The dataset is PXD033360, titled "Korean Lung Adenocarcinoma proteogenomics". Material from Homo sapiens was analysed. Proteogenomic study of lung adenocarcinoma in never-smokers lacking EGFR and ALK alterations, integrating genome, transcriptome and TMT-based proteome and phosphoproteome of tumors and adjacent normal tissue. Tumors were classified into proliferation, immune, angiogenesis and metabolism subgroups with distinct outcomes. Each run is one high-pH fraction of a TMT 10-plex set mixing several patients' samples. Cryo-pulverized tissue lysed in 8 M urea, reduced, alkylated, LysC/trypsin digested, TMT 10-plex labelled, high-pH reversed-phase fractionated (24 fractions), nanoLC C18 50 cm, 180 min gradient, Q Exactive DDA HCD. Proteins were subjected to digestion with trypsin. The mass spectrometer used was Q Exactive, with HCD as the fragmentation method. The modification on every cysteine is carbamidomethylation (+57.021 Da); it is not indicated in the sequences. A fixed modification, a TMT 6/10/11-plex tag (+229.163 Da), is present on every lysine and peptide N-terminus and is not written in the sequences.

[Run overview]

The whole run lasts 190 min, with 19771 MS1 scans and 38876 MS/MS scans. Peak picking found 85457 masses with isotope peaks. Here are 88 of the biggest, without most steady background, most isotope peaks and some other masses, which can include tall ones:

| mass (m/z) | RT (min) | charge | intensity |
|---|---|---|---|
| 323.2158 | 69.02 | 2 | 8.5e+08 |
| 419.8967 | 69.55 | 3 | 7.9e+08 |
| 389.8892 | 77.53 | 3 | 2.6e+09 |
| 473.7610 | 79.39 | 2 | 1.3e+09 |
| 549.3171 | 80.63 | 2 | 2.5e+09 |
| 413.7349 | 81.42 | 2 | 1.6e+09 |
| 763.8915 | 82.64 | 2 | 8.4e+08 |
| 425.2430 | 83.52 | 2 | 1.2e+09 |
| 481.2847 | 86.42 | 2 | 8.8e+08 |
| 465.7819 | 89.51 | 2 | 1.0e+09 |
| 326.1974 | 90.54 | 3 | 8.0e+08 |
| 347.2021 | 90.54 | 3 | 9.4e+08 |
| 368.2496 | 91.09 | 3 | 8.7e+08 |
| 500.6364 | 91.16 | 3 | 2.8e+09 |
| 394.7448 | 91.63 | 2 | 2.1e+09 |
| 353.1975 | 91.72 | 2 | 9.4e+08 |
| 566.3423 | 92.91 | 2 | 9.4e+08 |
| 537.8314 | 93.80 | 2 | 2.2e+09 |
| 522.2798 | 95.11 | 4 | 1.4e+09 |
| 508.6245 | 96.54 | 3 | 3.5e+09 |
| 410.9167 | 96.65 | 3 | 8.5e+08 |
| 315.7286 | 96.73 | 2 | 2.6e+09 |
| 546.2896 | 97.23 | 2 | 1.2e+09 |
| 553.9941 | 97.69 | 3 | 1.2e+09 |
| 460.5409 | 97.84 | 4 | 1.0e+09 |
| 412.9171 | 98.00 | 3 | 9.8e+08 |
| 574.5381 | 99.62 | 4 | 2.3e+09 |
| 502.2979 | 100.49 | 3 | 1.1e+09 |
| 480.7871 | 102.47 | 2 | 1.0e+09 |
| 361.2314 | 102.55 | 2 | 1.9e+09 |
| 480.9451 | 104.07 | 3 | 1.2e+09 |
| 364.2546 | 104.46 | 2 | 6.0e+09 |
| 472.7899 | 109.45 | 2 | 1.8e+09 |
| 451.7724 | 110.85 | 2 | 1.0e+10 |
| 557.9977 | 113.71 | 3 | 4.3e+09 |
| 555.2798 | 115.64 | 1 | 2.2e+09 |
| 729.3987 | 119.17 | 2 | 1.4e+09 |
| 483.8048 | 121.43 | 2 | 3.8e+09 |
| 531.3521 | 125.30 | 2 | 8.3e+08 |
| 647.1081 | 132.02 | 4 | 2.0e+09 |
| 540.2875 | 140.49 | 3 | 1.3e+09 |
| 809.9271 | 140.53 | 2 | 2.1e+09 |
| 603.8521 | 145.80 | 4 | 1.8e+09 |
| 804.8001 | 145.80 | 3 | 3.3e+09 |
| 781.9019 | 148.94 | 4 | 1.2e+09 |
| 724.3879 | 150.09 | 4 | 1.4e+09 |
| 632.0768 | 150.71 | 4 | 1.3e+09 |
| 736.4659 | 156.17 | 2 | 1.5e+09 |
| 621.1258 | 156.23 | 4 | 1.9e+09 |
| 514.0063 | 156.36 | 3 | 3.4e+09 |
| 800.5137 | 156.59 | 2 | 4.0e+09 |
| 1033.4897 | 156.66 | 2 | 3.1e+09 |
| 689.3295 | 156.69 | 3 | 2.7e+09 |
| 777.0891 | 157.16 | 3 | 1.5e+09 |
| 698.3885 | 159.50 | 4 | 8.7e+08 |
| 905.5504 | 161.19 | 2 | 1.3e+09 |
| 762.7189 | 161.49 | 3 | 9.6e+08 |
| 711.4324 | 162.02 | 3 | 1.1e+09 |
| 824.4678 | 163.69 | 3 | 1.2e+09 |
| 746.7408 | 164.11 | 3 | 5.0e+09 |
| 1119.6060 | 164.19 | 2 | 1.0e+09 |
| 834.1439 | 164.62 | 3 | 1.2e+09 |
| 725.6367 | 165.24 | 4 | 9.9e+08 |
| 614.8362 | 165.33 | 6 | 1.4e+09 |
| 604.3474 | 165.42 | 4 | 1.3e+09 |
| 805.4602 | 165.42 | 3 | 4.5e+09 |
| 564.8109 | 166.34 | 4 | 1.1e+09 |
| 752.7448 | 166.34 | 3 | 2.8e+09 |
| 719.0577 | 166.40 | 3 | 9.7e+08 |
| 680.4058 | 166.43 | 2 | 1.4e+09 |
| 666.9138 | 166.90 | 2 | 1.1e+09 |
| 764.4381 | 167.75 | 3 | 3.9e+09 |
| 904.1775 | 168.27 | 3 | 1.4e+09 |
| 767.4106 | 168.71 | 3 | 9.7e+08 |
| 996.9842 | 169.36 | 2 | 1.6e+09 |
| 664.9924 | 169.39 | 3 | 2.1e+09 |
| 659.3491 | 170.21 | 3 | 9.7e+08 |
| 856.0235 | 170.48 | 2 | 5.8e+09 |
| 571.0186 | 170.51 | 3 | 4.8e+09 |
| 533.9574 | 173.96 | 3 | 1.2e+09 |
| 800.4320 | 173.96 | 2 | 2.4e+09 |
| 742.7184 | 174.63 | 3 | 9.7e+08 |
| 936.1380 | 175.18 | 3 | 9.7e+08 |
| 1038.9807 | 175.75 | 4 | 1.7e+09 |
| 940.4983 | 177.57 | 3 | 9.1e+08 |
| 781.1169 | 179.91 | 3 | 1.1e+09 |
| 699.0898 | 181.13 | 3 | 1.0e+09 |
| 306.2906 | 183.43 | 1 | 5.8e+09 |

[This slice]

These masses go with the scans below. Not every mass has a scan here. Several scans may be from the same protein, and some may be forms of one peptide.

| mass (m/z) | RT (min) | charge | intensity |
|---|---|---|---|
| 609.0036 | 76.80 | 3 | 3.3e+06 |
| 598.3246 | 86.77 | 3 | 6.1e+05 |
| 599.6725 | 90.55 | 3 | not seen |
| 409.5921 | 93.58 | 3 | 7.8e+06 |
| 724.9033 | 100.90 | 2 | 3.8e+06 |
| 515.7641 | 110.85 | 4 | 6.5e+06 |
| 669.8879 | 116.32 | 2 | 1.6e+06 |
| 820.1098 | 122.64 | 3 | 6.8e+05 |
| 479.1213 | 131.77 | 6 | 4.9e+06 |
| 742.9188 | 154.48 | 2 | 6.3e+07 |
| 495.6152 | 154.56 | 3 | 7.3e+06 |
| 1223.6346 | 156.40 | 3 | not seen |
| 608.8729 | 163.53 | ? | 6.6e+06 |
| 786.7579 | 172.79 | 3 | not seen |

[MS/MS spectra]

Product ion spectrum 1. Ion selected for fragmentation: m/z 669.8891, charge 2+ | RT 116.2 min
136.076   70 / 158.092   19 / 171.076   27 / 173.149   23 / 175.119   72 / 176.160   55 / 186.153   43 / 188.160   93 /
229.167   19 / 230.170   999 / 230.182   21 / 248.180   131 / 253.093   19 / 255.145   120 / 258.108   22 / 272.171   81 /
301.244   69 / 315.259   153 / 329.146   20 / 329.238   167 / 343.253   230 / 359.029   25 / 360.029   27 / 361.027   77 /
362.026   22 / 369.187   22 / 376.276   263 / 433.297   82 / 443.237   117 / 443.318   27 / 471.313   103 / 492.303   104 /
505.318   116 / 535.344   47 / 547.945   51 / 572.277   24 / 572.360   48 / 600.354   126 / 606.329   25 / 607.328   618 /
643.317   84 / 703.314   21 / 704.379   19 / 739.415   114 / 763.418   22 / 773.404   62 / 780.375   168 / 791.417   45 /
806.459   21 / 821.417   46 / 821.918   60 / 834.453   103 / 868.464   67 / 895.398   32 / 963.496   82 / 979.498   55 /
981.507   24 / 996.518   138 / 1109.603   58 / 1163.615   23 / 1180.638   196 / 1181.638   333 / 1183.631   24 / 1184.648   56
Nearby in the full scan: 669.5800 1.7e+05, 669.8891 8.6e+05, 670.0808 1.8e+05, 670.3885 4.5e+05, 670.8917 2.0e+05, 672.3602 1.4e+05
Proposed peptide: IQEAYEK (prob. 0.95)
What each peak is: imm. Y at 136.076 | cleaved tag at 230.170 | a1+ at 315.259 | int(QEA) at 329.146 | b1+ at 343.253 | y1+ at 376.276 | a2+ at 443.318 | b2+ at 471.313 | y2+ at 505.318 | a3+ at 572.360 | b3+ at 600.354 | y4+ at 739.415 | a5+ at 806.459 | b5+ at 834.453 | y5+ at 868.464 | b6+ at 963.496 | y6-NH3+ at 979.498 | y6+ at 996.518

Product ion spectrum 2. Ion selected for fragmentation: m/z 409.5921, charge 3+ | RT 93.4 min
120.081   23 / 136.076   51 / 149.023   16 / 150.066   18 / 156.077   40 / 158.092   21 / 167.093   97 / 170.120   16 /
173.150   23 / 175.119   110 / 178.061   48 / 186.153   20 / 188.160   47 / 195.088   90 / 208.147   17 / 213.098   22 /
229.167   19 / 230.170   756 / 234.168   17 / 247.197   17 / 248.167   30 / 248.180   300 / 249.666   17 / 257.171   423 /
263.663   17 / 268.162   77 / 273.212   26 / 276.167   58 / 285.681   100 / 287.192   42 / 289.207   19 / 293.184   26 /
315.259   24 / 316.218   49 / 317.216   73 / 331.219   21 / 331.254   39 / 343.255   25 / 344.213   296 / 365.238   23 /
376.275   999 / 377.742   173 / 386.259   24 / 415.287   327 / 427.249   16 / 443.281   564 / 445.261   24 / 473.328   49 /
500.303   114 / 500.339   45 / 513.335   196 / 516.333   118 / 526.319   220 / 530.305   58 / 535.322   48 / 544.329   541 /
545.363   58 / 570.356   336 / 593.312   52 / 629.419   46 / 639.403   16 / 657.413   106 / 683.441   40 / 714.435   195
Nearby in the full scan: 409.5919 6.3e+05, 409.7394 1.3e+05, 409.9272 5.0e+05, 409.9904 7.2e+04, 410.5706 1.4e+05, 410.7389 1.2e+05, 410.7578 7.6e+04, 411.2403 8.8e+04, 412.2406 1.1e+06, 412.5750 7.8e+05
Proposed peptide: GGVTLGHK (prob. 0.99)
What each peak is: int(GH-CO) at 167.093 | int(GH) at 195.088 | cleaved tag at 230.170 | y2++ at 257.171 | y3++ at 285.681 | b1+ at 287.192 | a2+ at 316.218 | b2+ at 344.213 | y1+ at 376.275 | a3+ at 415.287 | b3+ at 443.281 | y2+ at 513.335 | a4+ at 516.333 | b4-H2O+ at 526.319 | b4+ at 544.329 | y3+ at 570.356 | a5+ at 629.419 | b5-H2O+ at 639.403 | b5+ at 657.413 | y4+ at 683.441 | b6+ at 714.435

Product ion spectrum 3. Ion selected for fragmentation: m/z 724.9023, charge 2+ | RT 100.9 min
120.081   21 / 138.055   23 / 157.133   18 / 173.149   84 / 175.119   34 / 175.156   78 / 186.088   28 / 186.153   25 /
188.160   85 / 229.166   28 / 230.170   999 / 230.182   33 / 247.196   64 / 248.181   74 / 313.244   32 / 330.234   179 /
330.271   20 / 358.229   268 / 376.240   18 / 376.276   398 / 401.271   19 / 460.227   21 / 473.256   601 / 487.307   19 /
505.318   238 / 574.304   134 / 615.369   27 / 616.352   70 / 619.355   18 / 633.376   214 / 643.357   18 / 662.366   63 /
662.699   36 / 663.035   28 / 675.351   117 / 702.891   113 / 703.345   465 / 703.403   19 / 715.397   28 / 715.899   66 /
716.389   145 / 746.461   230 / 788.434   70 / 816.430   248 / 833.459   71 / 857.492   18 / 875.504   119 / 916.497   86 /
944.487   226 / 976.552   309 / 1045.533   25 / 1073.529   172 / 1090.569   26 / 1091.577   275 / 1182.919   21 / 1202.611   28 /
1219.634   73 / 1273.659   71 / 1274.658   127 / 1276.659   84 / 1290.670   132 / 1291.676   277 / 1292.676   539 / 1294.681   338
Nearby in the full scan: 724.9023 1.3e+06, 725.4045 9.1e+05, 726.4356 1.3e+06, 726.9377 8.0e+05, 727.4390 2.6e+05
Proposed peptide: QDTELQEK (prob. 0.99)
What each peak is: cleaved tag at 230.170 | a1+ at 330.234 | b1+ at 358.229 | y1+ at 376.276 | b2+ at 473.256 | y2-H2O+ at 487.307 | y2+ at 505.318 | b3+ at 574.304 | y3-H2O+ at 615.369 | y3-NH3+ at 616.352 | y3+ at 633.376 | a4+ at 675.351 | b4+ at 703.345 | precursor-H2O++ at 715.899 | precursor-NH3++ at 716.389 | y4+ at 746.461 | a5+ at 788.434 | b5+ at 816.430 | y5-H2O+ at 857.492 | y5+ at 875.504 | a6+ at 916.497 | b6+ at 944.487 | y6+ at 976.552 | a7+ at 1045.533 | b7+ at 1073.529 | y7+ at 1091.577

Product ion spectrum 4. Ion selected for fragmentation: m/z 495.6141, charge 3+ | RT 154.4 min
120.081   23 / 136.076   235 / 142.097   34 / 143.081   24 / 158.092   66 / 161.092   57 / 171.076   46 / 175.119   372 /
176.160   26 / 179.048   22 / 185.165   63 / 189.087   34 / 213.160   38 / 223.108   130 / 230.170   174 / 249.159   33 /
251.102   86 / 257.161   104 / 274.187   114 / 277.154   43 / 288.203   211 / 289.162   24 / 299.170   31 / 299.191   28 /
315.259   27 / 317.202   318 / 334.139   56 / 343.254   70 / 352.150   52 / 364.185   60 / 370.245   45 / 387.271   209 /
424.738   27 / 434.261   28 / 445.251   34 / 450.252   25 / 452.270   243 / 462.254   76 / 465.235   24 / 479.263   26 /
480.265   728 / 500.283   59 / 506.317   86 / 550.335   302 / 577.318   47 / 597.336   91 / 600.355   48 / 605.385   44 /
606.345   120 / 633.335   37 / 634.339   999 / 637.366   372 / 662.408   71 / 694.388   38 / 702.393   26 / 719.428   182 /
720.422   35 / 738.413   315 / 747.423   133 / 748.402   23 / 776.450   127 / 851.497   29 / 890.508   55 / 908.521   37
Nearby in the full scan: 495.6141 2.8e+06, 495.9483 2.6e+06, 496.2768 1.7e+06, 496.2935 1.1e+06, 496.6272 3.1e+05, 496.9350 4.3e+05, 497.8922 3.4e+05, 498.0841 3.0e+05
Proposed peptide: SYPGLTSYLVR (prob. 0.99)
What each peak is: imm. Y at 136.076 | y1-NH3+ at 158.092 | int(TS-CO) at 161.092 | int(TS-H2O) at 171.076 | y1+ at 175.119 | int(LV-CO) at 185.165 | int(TS) at 189.087 | int(LV) at 213.160 | int(SY-CO) at 223.108 | cleaved tag at 230.170 | int(YL-CO) at 249.159 | int(SY) at 251.102 | y2-NH3+ at 257.161 | y2+ at 274.187 | int(YL) at 277.154 | b1+ at 317.202 | int(TSY-H2O) at 334.139 | int(TSY) at 352.150 | int(SYL) at 364.185 | y3-NH3+ at 370.245 | y3+ at 387.271 | a2+ at 452.270 | b2-H2O+ at 462.254 | int(LTSY) at 465.235 | b2+ at 480.265 | y4+ at 550.335 | b3+ at 577.318 | a4+ at 606.345 | b4+ at 634.339 | y5+ at 637.366 | a5+ at 719.428 | y6+ at 738.413 | b5+ at 747.423 | y7+ at 851.497 | y8-H2O+ at 890.508 | y8+ at 908.521

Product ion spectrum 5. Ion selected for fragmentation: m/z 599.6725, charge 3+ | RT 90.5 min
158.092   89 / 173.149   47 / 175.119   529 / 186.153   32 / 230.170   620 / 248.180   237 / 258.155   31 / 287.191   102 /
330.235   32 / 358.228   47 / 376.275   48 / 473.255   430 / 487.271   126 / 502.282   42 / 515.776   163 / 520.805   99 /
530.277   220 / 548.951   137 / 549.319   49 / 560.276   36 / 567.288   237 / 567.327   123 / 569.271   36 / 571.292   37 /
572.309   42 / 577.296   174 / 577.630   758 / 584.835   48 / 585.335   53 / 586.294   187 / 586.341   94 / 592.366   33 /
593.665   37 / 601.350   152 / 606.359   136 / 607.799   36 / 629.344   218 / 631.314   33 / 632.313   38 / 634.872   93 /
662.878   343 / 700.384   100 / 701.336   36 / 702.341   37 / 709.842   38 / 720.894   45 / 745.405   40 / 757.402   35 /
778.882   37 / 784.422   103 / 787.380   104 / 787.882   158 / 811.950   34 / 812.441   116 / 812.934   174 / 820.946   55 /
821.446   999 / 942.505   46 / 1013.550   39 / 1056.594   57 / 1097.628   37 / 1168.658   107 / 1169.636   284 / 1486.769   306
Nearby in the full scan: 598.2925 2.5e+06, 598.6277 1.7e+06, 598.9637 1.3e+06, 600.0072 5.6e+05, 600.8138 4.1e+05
Proposed peptide: GADGVAGPKGPAGER (prob. 0.99)
What each peak is: y1-NH3+ at 158.092 | y1+ at 175.119 | cleaved tag at 230.170 | b1+ at 287.191 | a2+ at 330.235 | b2+ at 358.228 | b3+ at 473.255 | a4+ at 502.282 | y8++ at 520.805 | b4+ at 530.277 | y9++ at 549.319 | y6-NH3+ at 569.271 | y10++ at 584.835 | y10++ M+1 at 585.335 | y6+ at 586.294 | precursor-H2O+++ at 593.665 | a5+ at 601.350 | b9++ at 606.359 | b5+ at 629.344 | b10++ at 634.872 | y12++ at 662.878 | b6+ at 700.384 | b7+ at 757.402 | b14++ at 811.950 | y9+ at 1097.628 | y10+ at 1168.658

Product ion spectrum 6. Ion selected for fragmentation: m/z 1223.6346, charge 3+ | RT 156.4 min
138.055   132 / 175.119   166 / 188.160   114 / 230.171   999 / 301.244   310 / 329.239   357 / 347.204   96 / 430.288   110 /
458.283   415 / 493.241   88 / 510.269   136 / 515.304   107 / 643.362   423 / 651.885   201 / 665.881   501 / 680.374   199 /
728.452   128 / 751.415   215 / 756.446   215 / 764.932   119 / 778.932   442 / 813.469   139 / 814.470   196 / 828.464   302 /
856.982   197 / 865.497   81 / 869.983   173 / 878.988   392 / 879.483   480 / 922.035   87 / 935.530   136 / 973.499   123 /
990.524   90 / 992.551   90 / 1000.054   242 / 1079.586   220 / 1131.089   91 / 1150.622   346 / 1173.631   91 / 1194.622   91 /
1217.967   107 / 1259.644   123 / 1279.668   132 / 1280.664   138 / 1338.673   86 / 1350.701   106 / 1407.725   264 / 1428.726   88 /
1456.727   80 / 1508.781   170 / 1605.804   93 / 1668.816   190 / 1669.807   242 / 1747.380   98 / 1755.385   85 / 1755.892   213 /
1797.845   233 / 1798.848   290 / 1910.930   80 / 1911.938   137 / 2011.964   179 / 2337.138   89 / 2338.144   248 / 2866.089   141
Proposed peptide: VEGQLGCKPEVTIECTGAEASIQAGIYATR at M+2 (prob. 0.99)
What each peak is: y1+ at 175.119 | cleaved tag at 230.171 | a1+ at 301.244 | b1+ at 329.239 | y3+ at 347.204 | a2+ at 430.288 | b2+ at 458.283 | y4-NH3+ at 493.241 | y4+ at 510.269 | b3+ at 515.304 | b4+ at 643.362 | b8++ at 665.881 | y6+ at 680.374 | a5+ at 728.452 | y7+ at 751.415 | b5+ at 756.446 | b10++ at 778.932 | b6+ at 813.469 | b6+ M+1 at 814.470 | b11++ at 828.464 | b12-H2O++ at 869.983 | b12++ at 878.988 | b12++ M+1 at 879.483 | b13++ at 935.530 | b7+ at 973.499 | y9+ at 992.551 | b14++ at 1000.054 | y10+ at 1079.586 | y11+ at 1150.622 | b18++ at 1194.622 | y12+ at 1279.668 | y12+ M+1 at 1280.664 | y13+ at 1350.701 | y14+ at 1407.725 | y15+ at 1508.781 | y16+ at 1668.816 | y16+ M+1 at 1669.807 | y17+ at 1797.845 | y17+ M+1 at 1798.848 | y18+ at 1910.930 | y18+ M+1 at 1911.938 | y19+ at 2011.964 | y22+ at 2337.138 | y22+ M+1 at 2338.144

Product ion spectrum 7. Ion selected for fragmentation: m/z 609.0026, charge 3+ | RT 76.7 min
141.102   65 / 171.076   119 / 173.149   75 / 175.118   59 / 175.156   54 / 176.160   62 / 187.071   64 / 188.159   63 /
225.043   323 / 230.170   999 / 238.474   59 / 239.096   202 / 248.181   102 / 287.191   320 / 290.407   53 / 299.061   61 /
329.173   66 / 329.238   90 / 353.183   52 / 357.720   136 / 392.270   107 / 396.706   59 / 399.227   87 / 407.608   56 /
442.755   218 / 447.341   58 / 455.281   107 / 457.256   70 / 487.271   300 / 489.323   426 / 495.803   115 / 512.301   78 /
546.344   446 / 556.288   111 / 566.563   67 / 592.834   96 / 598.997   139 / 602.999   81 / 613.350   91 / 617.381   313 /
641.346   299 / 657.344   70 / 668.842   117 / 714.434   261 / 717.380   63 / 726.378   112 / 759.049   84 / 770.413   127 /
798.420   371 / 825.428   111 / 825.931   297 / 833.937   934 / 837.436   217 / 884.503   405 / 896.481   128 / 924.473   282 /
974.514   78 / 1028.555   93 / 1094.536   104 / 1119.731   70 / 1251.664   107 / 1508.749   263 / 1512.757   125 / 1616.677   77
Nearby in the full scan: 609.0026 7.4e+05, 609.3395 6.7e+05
Proposed peptide: GPAGERGSP[Oxidation]GPAGP[Oxidation]K (prob. 0.75)
What each peak is: cleaved tag at 230.170 | b1+ at 287.191 | y5++ at 357.720 | b6++ at 399.227 | y7++ at 442.755 | b3+ at 455.281 | y2+ at 489.323 | b4+ at 512.301 | y3+ at 546.344 | b10++ at 556.288 | y10++ at 592.834 | precursor-H2O+++ at 602.999 | a5+ at 613.350 | y4+ at 617.381 | b5+ at 641.346 | b13++ at 668.842 | y5+ at 714.434 | b7-NH3+ at 837.436 | y7+ at 884.503 | b8-NH3+ at 924.473 | y9+ at 1028.555 | b10-NH3+ at 1094.536

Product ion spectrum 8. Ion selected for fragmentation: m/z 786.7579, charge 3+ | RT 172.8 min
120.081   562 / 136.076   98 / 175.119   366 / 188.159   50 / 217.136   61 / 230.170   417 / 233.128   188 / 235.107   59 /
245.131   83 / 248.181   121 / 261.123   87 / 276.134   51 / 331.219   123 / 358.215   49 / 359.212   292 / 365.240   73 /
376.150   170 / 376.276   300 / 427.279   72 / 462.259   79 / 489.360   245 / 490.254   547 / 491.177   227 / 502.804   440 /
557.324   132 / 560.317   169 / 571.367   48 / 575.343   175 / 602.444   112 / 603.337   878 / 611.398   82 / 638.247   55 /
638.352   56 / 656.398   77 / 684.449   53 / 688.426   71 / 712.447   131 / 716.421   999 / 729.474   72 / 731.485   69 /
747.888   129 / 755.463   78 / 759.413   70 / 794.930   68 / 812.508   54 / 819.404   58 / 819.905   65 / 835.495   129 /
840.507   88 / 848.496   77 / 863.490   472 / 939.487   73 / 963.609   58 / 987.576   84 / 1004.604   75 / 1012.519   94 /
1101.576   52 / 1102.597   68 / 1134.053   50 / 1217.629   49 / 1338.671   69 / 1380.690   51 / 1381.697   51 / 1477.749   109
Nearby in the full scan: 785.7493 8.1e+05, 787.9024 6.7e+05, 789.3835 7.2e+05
Proposed peptide: EMLLFPYDDFQTAILRR at M+1 (prob. 0.99)
What each peak is: imm. F at 120.081 | imm. Y at 136.076 | y1+ at 175.119 | int(ML-CO) at 217.136 | cleaved tag at 230.170 | int(PY-CO) at 233.128 | int(ML) at 245.131 | int(PY) at 261.123 | int(FQ) at 276.134 | y2+ at 331.219 | int(MLL) at 358.215 | b1+ at 359.212 | y6++ at 365.240 | int(PYD) at 376.150 | y3-NH3+ at 427.279 | a2+ at 462.259 | b2+ at 490.254 | int(PYDD) at 491.177 | y8++ at 502.804 | y9++ at 560.317 | a3+ at 575.343 | b3+ at 603.337 | y5-NH3+ at 611.398 | int(PYDDF) at 638.247 | a4+ at 688.426 | y6-NH3+ at 712.447 | b4+ at 716.421 | y6+ at 729.474 | y12++ at 747.888 | a5+ at 835.495 | y7-NH3+ at 840.507 | b5+ at 863.490 | y8-NH3+ at 987.576 | y8+ at 1004.604 | y9-NH3+ at 1102.597 | y10-NH3+ at 1217.629 | y11-NH3+ at 1380.690 | y11-NH3+ M+1 at 1381.697 | y12-NH3+ at 1477.749

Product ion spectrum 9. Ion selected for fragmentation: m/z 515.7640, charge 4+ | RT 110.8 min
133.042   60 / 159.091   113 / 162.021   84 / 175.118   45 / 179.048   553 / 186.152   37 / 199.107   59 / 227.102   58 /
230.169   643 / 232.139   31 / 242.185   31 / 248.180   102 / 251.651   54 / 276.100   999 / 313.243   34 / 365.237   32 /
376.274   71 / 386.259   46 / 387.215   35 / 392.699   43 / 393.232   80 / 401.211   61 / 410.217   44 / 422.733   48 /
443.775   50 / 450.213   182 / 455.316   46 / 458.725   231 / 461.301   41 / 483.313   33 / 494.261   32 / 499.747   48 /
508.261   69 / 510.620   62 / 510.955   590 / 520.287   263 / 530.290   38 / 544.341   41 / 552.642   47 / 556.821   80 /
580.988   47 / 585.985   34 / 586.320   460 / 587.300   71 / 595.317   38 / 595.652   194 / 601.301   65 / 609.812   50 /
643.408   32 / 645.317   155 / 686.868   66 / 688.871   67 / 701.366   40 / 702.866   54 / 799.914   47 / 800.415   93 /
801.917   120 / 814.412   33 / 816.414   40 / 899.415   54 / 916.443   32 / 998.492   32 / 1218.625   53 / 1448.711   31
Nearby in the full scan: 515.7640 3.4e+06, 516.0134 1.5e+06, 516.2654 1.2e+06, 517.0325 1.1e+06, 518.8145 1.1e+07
Proposed peptide: YHDRDVWKPEPC (prob. 0.99)
What each peak is: imm. C(cam) at 133.042 | imm. W at 159.091 | y1+ at 179.048 | int(PE-CO) at 199.107 | int(PE) at 227.102 | cleaved tag at 230.169 | y2+ at 276.100 | a1+ at 365.237 | b4-NH3++ at 392.699 | b1+ at 393.232 | b4++ at 401.211 | b5-NH3++ at 450.213 | int(KP) at 455.316 | b5++ at 458.725 | b6-NH3++ at 499.747 | b6++ at 508.261 | b8+++ at 520.287 | b2+ at 530.290 | int(WK) at 544.341 | b9+++ at 552.642 | b10+++ at 595.652 | b7++ at 601.301 | int(VWK) at 643.408 | b3+ at 645.317 | b5-NH3+ at 899.415 | b5+ at 916.443 | b6-NH3+ at 998.492

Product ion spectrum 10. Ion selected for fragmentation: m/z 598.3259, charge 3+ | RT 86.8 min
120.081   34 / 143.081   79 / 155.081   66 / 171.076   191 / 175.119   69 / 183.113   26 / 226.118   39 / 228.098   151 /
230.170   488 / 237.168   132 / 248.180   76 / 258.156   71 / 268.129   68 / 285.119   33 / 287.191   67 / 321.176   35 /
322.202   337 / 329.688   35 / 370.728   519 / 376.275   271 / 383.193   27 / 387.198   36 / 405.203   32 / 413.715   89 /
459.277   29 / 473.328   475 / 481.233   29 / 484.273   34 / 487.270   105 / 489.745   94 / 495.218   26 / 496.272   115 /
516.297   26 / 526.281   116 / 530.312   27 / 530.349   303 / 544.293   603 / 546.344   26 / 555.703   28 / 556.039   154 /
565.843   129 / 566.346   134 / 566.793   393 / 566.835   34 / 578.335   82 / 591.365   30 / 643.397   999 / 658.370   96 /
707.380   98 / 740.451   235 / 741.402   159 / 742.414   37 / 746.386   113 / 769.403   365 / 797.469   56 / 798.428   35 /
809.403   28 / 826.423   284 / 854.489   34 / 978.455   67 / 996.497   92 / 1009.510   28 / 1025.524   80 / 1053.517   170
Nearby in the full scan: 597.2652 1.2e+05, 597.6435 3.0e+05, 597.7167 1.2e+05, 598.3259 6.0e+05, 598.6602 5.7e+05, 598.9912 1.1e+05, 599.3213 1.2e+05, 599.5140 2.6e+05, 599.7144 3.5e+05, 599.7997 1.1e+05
Proposed peptide: GP[Oxidation]SGPQGP[Oxidation]GGPP[Oxidation]GPK (prob. 0.75)
What each peak is: int(GP[Oxidation]-CO) at 143.081 | int(GP) at 155.081 | int(GP[Oxidation]) at 171.076 | int(PQ) at 226.118 | int(GP[Oxidation]G) at 228.098 | cleaved tag at 230.170 | y2++ at 237.168 | int(GPP[Oxidation]) at 268.129 | int(GP[Oxidation]GG) at 285.119 | b1+ at 287.191 | y4++ at 322.202 | y5++ at 370.728 | y1+ at 376.275 | a3+ at 459.277 | y2+ at 473.328 | y8++ at 484.273 | b3+ at 487.270 | int(P[Oxidation]GGPP[Oxidation]G) at 495.218 | a4+ at 516.297 | b4-H2O+ at 526.281 | y3+ at 530.349 | b4+ at 544.293 | y4+ at 643.397 | y5+ at 740.451 | b6+ at 769.403 | y6+ at 797.469 | a7+ at 798.428 | b7-NH3+ at 809.403 | b7+ at 826.423 | y7+ at 854.489 | b9+ at 996.497 | a10+ at 1025.524 | b10+ at 1053.517

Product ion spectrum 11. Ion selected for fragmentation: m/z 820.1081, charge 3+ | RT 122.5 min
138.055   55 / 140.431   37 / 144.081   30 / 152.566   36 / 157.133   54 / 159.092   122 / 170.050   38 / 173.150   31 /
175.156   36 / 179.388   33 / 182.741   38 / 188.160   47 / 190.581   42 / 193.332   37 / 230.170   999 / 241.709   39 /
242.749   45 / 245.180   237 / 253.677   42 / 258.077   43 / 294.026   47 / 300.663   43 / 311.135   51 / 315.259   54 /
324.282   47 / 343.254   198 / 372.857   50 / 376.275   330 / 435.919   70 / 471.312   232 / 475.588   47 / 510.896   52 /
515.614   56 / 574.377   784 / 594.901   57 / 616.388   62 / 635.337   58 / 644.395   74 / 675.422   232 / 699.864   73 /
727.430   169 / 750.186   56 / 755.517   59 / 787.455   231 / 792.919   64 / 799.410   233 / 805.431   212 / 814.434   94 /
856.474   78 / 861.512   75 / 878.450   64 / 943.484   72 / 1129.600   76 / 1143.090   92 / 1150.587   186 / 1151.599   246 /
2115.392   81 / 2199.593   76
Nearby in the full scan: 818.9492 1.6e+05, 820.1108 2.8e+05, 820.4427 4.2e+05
Proposed peptide: LQQQEQREEAQWTPTK (prob. 0.99)
What each peak is: imm. W at 159.092 | cleaved tag at 230.170 | a1+ at 315.259 | b1+ at 343.254 | y1+ at 376.275 | b2+ at 471.312 | y3+ at 574.377 | b8++ at 635.337 | y4+ at 675.422 | b9++ at 699.864 | b4+ at 727.430 | y11-H2O++ at 792.919 | b11++ at 799.410 | precursor-NH3+++ at 814.434 | b5+ at 856.474 | y5+ at 861.512

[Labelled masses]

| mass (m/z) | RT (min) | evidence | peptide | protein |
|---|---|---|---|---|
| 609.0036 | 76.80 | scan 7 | GPAGERGSP[Oxidation]GPAGP[Oxidation]K (uncertain) | COL1A1, if the peptide is right |
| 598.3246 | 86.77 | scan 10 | GP[Oxidation]SGPQGP[Oxidation]GGPP[Oxidation]GPK (uncertain) | COL1A1, if the peptide is right |
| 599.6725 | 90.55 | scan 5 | GADGVAGPKGPAGER | COL1A1 |
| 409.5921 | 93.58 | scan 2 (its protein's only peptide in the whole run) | GGVTLGHK | SORD (rests on one peptide) |
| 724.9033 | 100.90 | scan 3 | QDTELQEK | CEP170 |
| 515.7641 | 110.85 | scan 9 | YHDRDVWKPEPC | COL1A1 |
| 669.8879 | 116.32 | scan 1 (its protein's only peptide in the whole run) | IQEAYEK | AGMAT (rests on one peptide) |
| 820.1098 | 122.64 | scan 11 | LQQQEQREEAQWTPTK | CEP170 |
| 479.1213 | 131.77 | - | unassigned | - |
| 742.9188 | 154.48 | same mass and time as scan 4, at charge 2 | SYPGLTSYLVR | LCN2 |
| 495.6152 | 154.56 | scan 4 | SYPGLTSYLVR | LCN2 |
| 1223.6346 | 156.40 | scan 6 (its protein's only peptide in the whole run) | VEGQLGCKPEVTIECTGAEASIQAGIYATR at M+2 | SORD (rests on one peptide) |
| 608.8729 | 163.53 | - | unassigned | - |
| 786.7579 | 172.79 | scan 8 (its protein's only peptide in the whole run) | EMLLFPYDDFQTAILRR at M+1 | DOCK9 (rests on one peptide) |

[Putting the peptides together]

- Scans 2 and 6: 2 peptides of Sorbitol dehydrogenase (SORD, Q00796). These scans cover residues 168-175 and 236-265 of its 357 residues.
- Scans 3 and 11: 2 peptides of Centrosomal protein of 170 kDa (CEP170, Q5SW79). These scans cover residues 673-680 and 748-763 of its 1584 residues.
- Scans 5 and 9: 2 peptides of Collagen alpha-1(I) chain (COL1A1, P02452). These scans cover residues 47-58 and 497-511 of its 1464 residues. Scans 7 and 10 may belong here too.